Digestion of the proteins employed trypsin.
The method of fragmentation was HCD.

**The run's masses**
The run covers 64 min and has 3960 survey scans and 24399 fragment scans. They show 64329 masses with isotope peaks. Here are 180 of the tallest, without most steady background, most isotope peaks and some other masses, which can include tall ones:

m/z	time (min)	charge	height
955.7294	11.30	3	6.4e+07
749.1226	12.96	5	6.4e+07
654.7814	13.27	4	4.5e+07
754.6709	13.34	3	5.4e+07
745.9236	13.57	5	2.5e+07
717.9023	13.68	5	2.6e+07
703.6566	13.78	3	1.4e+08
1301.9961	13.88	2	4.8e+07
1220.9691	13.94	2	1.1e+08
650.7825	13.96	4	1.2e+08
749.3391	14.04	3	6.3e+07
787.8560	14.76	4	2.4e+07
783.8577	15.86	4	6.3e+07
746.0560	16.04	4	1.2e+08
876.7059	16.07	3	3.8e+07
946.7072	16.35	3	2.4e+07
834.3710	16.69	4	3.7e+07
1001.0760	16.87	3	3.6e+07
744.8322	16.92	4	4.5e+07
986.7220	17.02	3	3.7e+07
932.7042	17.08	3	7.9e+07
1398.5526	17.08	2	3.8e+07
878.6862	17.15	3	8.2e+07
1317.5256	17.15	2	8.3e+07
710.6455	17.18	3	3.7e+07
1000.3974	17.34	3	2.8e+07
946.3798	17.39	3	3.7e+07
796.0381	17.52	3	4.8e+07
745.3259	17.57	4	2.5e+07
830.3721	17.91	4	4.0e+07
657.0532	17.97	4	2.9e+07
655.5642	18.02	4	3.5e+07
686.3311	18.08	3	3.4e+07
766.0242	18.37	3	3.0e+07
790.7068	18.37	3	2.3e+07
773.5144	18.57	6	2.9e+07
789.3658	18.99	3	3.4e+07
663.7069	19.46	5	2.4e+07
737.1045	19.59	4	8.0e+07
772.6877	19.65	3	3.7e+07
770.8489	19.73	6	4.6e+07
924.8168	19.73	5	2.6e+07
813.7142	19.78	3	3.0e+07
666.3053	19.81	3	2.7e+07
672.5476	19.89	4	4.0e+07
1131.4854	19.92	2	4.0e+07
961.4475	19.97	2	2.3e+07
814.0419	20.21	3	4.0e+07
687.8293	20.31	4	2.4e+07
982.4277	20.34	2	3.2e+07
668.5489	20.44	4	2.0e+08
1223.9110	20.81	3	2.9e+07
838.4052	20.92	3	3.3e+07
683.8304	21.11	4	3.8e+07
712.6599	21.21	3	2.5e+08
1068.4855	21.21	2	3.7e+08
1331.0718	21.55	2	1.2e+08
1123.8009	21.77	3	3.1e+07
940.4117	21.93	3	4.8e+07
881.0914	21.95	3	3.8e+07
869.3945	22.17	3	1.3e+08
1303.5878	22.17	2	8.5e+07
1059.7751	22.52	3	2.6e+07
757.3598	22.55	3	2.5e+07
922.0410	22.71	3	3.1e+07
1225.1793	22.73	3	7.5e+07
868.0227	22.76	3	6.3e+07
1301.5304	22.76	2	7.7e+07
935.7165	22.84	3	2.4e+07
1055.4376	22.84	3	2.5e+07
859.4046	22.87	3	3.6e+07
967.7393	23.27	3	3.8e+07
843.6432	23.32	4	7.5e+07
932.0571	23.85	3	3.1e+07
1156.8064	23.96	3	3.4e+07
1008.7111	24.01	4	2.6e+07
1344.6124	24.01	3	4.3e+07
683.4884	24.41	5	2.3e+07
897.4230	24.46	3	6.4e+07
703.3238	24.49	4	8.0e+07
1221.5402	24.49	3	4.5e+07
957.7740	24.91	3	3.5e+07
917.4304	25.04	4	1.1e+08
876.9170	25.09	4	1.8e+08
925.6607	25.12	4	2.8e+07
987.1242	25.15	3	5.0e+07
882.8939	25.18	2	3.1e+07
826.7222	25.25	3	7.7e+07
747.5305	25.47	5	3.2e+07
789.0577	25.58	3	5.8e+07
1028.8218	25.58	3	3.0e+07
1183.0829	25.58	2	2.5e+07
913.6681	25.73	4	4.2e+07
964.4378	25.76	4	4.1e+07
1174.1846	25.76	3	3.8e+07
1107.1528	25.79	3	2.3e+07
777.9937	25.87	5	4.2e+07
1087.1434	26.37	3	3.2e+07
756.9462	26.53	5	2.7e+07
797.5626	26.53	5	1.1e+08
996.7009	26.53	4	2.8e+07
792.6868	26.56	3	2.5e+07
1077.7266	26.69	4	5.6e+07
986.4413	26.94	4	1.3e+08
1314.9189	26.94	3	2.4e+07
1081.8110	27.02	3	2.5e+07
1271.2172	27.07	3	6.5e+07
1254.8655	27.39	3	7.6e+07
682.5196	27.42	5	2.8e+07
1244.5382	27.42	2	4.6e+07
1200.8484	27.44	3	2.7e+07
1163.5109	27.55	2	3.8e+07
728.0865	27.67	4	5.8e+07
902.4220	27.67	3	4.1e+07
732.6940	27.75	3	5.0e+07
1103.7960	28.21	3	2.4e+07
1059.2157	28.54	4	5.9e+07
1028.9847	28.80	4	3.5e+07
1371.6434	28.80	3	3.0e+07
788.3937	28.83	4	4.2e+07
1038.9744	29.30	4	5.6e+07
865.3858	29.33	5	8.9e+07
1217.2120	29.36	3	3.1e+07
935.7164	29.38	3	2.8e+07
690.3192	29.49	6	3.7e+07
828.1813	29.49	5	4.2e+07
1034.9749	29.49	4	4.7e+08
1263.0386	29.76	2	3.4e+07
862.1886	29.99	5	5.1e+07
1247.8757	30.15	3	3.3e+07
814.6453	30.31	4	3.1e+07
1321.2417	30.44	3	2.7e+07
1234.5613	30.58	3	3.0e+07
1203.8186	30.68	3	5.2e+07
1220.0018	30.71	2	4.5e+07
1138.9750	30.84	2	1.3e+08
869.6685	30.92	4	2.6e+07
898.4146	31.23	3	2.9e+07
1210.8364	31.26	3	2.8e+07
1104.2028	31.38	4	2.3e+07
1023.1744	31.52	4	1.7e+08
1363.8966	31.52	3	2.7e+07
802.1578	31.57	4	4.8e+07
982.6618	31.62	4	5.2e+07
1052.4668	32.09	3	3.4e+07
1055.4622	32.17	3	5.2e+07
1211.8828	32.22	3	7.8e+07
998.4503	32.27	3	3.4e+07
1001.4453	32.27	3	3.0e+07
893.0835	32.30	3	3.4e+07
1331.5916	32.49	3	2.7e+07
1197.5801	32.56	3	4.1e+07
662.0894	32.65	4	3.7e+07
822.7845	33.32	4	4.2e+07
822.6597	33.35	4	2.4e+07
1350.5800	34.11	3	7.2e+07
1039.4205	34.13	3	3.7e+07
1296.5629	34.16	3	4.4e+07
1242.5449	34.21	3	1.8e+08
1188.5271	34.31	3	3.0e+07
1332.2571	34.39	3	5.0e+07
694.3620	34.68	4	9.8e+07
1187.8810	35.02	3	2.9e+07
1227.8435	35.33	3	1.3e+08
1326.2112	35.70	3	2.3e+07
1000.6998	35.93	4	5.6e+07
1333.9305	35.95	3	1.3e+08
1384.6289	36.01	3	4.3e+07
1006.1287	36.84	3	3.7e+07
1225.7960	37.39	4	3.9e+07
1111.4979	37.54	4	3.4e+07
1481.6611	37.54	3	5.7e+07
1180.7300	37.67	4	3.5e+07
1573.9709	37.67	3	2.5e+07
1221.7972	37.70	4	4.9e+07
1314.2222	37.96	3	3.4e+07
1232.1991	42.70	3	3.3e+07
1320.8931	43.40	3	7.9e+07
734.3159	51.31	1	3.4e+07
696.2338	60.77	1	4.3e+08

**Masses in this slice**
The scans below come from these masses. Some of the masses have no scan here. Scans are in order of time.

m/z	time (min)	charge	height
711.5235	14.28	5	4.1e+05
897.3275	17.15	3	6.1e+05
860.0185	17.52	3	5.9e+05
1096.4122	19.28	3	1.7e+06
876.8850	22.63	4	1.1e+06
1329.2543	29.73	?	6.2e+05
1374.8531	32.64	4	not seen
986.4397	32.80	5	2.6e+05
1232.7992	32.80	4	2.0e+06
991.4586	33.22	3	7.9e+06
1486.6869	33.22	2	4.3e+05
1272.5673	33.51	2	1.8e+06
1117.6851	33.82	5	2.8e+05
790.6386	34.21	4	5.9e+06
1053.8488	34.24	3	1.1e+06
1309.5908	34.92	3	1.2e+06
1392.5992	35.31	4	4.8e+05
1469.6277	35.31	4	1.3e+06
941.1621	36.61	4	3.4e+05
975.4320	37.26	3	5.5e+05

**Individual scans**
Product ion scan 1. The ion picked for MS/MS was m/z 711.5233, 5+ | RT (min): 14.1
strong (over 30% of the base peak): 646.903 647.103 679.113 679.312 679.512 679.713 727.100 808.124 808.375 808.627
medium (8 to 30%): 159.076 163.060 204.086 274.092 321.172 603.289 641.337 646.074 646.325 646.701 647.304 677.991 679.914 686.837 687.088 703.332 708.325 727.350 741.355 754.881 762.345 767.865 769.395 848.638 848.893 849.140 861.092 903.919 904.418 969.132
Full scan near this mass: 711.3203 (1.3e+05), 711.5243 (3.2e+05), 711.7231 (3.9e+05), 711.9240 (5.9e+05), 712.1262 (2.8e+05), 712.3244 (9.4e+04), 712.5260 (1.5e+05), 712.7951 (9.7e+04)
Annotation: no assignments
Assignment: not identified

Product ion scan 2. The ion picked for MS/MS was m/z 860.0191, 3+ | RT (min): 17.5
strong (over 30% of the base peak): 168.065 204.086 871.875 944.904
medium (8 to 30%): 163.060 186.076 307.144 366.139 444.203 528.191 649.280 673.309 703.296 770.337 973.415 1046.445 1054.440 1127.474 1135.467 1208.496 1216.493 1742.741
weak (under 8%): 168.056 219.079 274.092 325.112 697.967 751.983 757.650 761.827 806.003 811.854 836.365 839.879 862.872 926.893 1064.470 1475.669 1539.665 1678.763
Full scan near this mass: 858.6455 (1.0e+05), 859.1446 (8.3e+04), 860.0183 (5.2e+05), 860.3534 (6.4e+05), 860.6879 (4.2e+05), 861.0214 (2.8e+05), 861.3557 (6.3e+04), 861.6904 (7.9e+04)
Annotation: 307.144: y2; 444.203: y3; 673.309: y5; 836.365: y6; 1064.470: y8; 219.079: b2; 1046.445: y8-H2O; 1216.493: b11-NH3; 168.065: HexNAc-2H2O oxonium; 186.076: HexNAc-H2O oxonium; 204.086: HexNAc oxonium; 366.139: HexHexNAc oxonium; 528.191: Hex2HexNAc oxonium; 649.280: Y2^3; 697.967: Y2+Fuc^3; 703.296: Y3^3; 770.337: Y0^2; 871.875: Y1^2; 944.904: Y1+Fuc^2; 973.415: Y2^2; 1054.440: Y3^2; 1135.467: Y4^2; 1539.665: Y0; 1742.741: Y1
Assignment: AM[+15.9949]SGINNYTQHC[+57.0215]K carrying about 1038 Da of N-glycan of unsettled composition
Probability correct: 90%

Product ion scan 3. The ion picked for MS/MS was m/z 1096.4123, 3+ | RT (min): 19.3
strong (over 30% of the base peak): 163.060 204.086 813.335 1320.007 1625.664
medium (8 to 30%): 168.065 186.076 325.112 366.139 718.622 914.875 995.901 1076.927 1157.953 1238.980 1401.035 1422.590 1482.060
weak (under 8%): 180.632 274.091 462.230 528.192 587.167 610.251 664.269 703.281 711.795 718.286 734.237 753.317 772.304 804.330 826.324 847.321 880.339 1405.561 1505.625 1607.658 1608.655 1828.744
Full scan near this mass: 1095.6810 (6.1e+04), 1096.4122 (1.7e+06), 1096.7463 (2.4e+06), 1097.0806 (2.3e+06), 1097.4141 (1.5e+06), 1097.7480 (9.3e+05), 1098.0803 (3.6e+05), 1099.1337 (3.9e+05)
Annotation: 462.230: y4; 587.167: b4; 734.237: b5; 847.321: b6; 168.065: HexNAc-2H2O oxonium; 186.076: HexNAc-H2O oxonium; 204.086: HexNAc oxonium; 366.139: HexHexNAc oxonium; 528.192: Hex2HexNAc oxonium; 610.251: Y2^3; 664.269: Y3^3; 711.795: Y0^2; 718.286: Y4^3; 772.304: Y5^3; 813.335: Y1^2; 914.875: Y2^2; 995.901: Y3^2; 1076.927: Y4^2; 1157.953: Y5^2; 1422.590: Y0; 1625.664: Y1; 1828.744: Y2; 718.622: Y4^3 iso1
Assignment: C[+57.0215]EC[+57.0215]HFLNGTER with an N-glycan of about 1865 Da, composition not settled
Probability correct: 90%

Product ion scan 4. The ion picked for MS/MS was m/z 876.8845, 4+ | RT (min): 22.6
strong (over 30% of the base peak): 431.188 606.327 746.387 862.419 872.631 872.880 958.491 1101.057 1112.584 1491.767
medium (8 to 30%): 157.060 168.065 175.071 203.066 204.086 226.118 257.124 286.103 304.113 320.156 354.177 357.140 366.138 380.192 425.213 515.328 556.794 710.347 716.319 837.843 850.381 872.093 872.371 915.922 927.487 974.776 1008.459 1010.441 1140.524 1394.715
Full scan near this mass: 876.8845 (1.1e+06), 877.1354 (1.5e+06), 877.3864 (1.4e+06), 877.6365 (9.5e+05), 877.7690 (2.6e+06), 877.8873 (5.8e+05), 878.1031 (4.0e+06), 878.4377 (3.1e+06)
Annotation: 515.328: y4; 927.487: y8; 606.327: y10^2; 915.922: y16^2; 1010.441: y29^3; 203.066: b2; 304.113: b3; 837.843: b18^2; 286.103: b3-H2O; 357.140: b4-H2O; 175.071: a2; 872.371: precursor-H2O^4; 872.631: precursor-NH3^4; 872.880: precursor-NH3^4 iso1
Assignment: SDTATGGESAGHATSSQEP[+15.9949]SGC[+57.0215]SDQRPAEDLNIR
Probability correct: 35%
Not ruled out: something unlisted 65%

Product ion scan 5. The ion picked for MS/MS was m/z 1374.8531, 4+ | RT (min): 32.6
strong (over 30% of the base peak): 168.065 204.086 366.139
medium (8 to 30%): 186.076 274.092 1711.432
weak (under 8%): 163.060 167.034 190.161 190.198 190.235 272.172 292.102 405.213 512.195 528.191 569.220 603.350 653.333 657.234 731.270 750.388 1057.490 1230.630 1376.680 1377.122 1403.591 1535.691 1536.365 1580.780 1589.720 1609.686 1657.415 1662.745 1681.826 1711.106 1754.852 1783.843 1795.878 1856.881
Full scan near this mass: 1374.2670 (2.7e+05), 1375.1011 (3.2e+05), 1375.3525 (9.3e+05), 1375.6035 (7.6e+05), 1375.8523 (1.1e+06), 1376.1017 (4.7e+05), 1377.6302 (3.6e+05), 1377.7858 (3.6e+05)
Annotation: 653.333: y6; 750.388: y7; 1057.490: y9; 1403.591: y13; 405.213: b3; 603.350: b5; 1783.843: y17-H2O; 168.065: HexNAc-2H2O oxonium; 186.076: HexNAc-H2O oxonium; 204.086: HexNAc oxonium; 366.139: HexHexNAc oxonium; 512.195: HexHexNAcFuc oxonium; 528.191: Hex2HexNAc oxonium; 1681.826: Y1^2; 1754.852: Y1+Fuc^2
Assignment: YIQVVYLHNNNISVVGSSDFC[+57.0215]PPGHNTK carrying about 2337 Da of N-glycan of unsettled composition
Probability correct: 90%

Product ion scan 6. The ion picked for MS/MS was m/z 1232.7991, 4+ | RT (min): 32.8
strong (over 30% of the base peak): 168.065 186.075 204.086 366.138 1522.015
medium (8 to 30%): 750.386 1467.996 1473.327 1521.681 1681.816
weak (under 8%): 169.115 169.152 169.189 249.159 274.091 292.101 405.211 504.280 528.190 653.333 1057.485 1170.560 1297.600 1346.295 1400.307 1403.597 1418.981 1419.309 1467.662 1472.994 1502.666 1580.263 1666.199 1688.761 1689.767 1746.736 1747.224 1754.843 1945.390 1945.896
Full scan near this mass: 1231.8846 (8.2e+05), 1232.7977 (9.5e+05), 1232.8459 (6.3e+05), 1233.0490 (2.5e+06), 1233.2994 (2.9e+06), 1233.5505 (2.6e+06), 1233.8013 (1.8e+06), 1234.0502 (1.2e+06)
Annotation: 653.333: y6; 750.386: y7; 1057.485: y9; 1403.597: y13; 1502.666: y14; 1688.761: y16; 405.211: b3; 504.280: b4; 249.159: a2; 168.065: HexNAc-2H2O oxonium; 186.075: HexNAc-H2O oxonium; 204.086: HexNAc oxonium; 366.138: HexHexNAc oxonium; 528.190: Hex2HexNAc oxonium; 1580.263: Y0^2; 1681.816: Y1^2; 1754.843: Y1+Fuc^2; 1945.390: Y4^2; 1689.767: y16 iso1; 1945.896: Y4^2 iso1
Assignment: YIQVVYLHNNNISVVGSSDFC[+57.0215]PPGHNTK plus an N-glycan near 1769 Da; its composition is open
Probability correct: 90%

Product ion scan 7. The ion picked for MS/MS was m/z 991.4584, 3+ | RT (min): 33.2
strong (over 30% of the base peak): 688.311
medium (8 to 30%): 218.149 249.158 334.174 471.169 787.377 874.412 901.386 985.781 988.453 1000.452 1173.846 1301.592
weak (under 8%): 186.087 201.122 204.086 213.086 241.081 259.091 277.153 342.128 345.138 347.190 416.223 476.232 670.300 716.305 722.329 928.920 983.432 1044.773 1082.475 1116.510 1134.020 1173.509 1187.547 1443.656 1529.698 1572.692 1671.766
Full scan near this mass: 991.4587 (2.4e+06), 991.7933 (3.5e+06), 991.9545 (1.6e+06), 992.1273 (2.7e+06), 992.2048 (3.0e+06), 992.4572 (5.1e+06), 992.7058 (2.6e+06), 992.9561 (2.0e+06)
Annotation: 218.149: y2; 347.190: y3; 476.232: y4; 688.311: y6; 787.377: y7; 874.412: y8; 988.453: y9; 1116.510: y10; 1187.547: y11; 1301.592: y12; 1529.698: y14; 716.305: b6; 901.386: b8; 1000.452: b9; 1443.656: b13; 1572.692: b14; 1671.766: b15; 201.122: y2-NH3; 670.300: y6-H2O; 241.081: b2-NH3; 983.432: b9-NH3; 985.781: precursor-NH3^3; 186.087: internal GQ; 213.086: internal PD; 259.091: internal EE; 342.128: internal PDE; 345.138: internal TDQ; 471.169: internal PDEE
Assignment: QEEESLGQVTDQVEVNAQNSVPDEEAK
Probability correct: 99%

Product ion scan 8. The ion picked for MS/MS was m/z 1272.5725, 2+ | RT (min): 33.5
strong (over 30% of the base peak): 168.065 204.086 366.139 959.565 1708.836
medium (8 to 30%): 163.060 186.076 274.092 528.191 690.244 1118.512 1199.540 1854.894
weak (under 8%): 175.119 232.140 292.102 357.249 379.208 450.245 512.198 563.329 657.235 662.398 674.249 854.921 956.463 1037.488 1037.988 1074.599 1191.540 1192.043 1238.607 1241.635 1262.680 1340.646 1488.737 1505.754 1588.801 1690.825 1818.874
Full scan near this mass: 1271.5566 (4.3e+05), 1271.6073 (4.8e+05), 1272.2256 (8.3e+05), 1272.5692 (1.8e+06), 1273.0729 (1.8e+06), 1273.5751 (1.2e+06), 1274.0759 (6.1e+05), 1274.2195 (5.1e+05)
Annotation: 175.119: y1; 232.140: y2; 379.208: y3; 450.245: y4; 563.329: y5; 662.398: y6; 959.565: y9; 1074.599: y10; 1262.680: y12; 168.065: HexNAc-2H2O oxonium; 186.076: HexNAc-H2O oxonium; 204.086: HexNAc oxonium; 366.139: HexHexNAc oxonium; 512.198: HexHexNAcFuc oxonium; 528.191: Hex2HexNAc oxonium; 854.921: Y1^2; 956.463: Y2^2; 1037.488: Y3^2; 1118.512: Y4^2; 1199.540: Y5^2; 1505.754: Y0; 1708.836: Y1; 1854.894: Y1+Fuc; 1037.988: Y3^2 iso1
Assignment: ENTSDPSLVIAFGR carrying about 1038 Da of N-glycan of unsettled composition
Probability correct: 90%

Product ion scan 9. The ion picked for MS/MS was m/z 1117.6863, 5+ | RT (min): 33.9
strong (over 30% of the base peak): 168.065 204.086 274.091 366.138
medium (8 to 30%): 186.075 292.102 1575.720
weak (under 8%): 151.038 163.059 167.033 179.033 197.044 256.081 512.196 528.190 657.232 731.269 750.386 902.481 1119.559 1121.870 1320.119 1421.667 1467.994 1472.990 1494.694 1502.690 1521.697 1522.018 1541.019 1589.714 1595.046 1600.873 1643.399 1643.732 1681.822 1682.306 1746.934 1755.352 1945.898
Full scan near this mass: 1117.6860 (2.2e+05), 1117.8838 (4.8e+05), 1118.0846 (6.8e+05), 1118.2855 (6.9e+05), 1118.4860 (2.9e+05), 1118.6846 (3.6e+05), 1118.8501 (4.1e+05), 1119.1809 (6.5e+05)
Annotation: no assignments
Assignment: none found

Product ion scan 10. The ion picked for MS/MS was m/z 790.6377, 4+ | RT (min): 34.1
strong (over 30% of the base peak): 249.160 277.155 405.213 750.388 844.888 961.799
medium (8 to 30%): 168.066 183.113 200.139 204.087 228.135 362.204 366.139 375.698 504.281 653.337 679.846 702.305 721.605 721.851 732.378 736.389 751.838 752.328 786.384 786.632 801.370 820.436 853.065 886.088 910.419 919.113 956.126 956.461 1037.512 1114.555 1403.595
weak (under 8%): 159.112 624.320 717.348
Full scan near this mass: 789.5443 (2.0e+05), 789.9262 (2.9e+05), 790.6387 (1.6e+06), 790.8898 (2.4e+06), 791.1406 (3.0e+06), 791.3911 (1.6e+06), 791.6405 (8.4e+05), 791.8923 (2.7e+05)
Annotation: 362.204: y3; 653.337: y6; 750.388: y7; 375.698: y7^2; 910.419: y8; 1403.595: y13; 702.305: y13^2; 751.838: y14^2; 801.370: y15^2; 844.888: y16^2; 853.065: y23^3; 886.088: y24^3; 919.113: y25^3; 961.799: y26^3; 721.605: y26^4; 277.155: b2; 405.213: b3; 504.281: b4; 679.846: b11^2; 736.389: b12^2; 732.378: y7-H2O; 820.436: b14-H2O^2; 249.160: a2; 786.384: precursor-NH3^4; 200.139: internal QV-CO; 228.135: internal QV; 721.851: y26^4 iso1; 786.632: precursor-NH3^4 iso1
Assignment: YIQVVYLHNNNISVVGSSDFC[+57.0215]PPGHNTK
Probability correct: 90%

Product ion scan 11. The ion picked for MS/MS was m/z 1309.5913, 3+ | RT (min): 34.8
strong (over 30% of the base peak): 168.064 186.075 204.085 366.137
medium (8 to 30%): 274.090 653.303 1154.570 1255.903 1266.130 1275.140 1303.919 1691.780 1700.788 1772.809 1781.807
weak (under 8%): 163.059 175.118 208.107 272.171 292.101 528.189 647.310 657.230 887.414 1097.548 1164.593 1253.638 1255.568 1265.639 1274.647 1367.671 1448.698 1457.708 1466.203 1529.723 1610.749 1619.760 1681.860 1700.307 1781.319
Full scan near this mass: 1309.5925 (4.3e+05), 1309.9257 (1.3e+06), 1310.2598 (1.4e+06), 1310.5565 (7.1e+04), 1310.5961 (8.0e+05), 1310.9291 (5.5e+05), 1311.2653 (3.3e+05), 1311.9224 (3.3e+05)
Annotation: no assignments
Assignment: not identified

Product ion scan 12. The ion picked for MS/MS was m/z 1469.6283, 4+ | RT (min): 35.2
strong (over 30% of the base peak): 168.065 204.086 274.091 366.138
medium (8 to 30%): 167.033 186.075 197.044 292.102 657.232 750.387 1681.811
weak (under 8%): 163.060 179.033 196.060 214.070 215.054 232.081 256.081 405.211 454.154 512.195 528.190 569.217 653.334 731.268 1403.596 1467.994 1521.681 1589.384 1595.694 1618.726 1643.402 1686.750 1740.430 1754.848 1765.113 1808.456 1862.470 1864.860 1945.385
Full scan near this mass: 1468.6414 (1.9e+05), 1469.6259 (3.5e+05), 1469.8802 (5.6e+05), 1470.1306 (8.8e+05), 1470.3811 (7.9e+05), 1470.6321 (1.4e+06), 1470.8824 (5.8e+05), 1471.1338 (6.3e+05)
Annotation: no assignments
Assignment: not identified

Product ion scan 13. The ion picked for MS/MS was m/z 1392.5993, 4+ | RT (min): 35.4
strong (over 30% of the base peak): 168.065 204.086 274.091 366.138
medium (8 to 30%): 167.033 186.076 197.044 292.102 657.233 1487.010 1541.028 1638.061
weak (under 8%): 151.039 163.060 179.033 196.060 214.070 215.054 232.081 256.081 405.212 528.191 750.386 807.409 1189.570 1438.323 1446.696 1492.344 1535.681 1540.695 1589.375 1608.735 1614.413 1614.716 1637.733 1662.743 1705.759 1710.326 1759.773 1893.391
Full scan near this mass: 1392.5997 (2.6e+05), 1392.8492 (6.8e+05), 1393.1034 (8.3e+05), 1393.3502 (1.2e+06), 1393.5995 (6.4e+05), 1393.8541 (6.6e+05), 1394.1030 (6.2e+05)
Annotation: no assignments
Assignment: unassigned

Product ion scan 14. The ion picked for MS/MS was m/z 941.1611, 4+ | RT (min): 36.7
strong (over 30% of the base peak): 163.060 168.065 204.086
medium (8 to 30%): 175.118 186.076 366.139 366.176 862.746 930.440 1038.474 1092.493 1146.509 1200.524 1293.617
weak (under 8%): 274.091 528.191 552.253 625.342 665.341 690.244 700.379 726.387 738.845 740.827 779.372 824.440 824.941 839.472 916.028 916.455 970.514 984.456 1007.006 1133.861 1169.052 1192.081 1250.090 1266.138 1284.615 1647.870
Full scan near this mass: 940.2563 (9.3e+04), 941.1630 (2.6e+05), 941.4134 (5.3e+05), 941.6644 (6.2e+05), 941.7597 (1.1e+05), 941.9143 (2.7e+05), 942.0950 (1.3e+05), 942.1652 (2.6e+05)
Annotation: 175.118: y1; 625.342: y5; 726.387: y6; 839.472: y7; 970.514: y8; 916.455: y16^2; 366.176: b3; 552.253: b4; 665.341: b5; 168.065: HexNAc-2H2O oxonium; 186.076: HexNAc-H2O oxonium; 204.086: HexNAc oxonium; 366.139: HexHexNAc oxonium; 528.191: Hex2HexNAc oxonium; 862.746: Y1^3; 930.440: Y2^3; 984.456: Y3^3; 1038.474: Y4^3; 1092.493: Y5^3; 1192.081: Y0^2; 1293.617: Y1^2
Assignment: LDHWLMSNSSELMITHALER with an N-glycan of about 1378 Da, composition not settled
Probability correct: 90%

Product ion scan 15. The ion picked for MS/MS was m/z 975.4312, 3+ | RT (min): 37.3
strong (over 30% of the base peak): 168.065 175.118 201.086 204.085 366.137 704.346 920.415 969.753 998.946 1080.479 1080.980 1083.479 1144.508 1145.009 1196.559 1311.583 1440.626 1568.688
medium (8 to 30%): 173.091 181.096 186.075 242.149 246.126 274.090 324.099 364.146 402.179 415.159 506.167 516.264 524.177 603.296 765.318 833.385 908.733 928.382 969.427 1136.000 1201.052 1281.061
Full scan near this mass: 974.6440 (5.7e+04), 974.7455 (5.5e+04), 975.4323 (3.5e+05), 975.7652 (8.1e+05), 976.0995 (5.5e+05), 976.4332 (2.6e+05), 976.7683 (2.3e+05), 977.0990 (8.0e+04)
Annotation: 175.118: y1; 516.264: y4; 603.296: y5; 704.346: y6; 833.385: y7; 920.415: y8; 1083.479: y9; 1196.559: y10; 1311.583: y11; 1440.626: y12; 1568.688: y13; 998.946: y17^2; 1080.479: y18^2; 1144.508: y19^2; 1201.052: y20^2; 1281.061: y21^2; 908.733: y22^3; 201.086: b2; 364.146: b3; 524.177: b4; 765.318: b6; 928.382: b7; 1136.000: y19-NH3^2; 506.167: b4-H2O; 173.091: a2; 969.427: precursor-H2O^3; 969.753: precursor-NH3^3; 242.149: internal LQ; 324.099: internal YC[+57.0215]; 402.179: internal C[+57.0215]LQ; 1080.980: y18^2 iso1; 1145.009: y19^2 iso1
Assignment: EAYC[+57.0215]LQYSNNLQEDIYSETSGHFR
Probability correct: 99%

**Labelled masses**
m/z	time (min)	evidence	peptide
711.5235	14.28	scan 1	unknown
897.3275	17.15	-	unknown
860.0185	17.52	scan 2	AM[+15.9949]SGINNYTQHC[+57.0215]K with an N-glycan of about 1038 Da, composition not settled
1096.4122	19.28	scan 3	C[+57.0215]EC[+57.0215]HFLNGTER, glycosylated (about 1865 Da of glycan, composition uncertain)
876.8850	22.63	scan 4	SDTATGGESAGHATSSQEP[+15.9949]SGC[+57.0215]SDQRPAEDLNIR (only a guess)
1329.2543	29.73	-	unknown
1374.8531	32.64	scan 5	YIQVVYLHNNNISVVGSSDFC[+57.0215]PPGHNTK plus an N-glycan near 2337 Da; its composition is open
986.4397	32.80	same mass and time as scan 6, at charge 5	YIQVVYLHNNNISVVGSSDFC[+57.0215]PPGHNTK with an N-glycan of about 1769 Da, composition not settled
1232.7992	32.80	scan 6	YIQVVYLHNNNISVVGSSDFC[+57.0215]PPGHNTK plus an N-glycan near 1769 Da; its composition is open
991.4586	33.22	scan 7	QEEESLGQVTDQVEVNAQNSVPDEEAK
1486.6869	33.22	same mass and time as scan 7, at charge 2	QEEESLGQVTDQVEVNAQNSVPDEEAK
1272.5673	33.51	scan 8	ENTSDPSLVIAFGR with an N-glycan of about 1038 Da, composition not settled
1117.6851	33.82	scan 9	unknown
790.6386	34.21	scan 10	YIQVVYLHNNNISVVGSSDFC[+57.0215]PPGHNTK
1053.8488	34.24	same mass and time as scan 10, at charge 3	YIQVVYLHNNNISVVGSSDFC[+57.0215]PPGHNTK
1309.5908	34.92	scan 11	unknown
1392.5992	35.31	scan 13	unknown
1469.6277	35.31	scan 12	unknown
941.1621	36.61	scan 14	LDHWLMSNSSELMITHALER, glycosylated (about 1378 Da of glycan, composition uncertain)
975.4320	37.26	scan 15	EAYC[+57.0215]LQYSNNLQEDIYSETSGHFR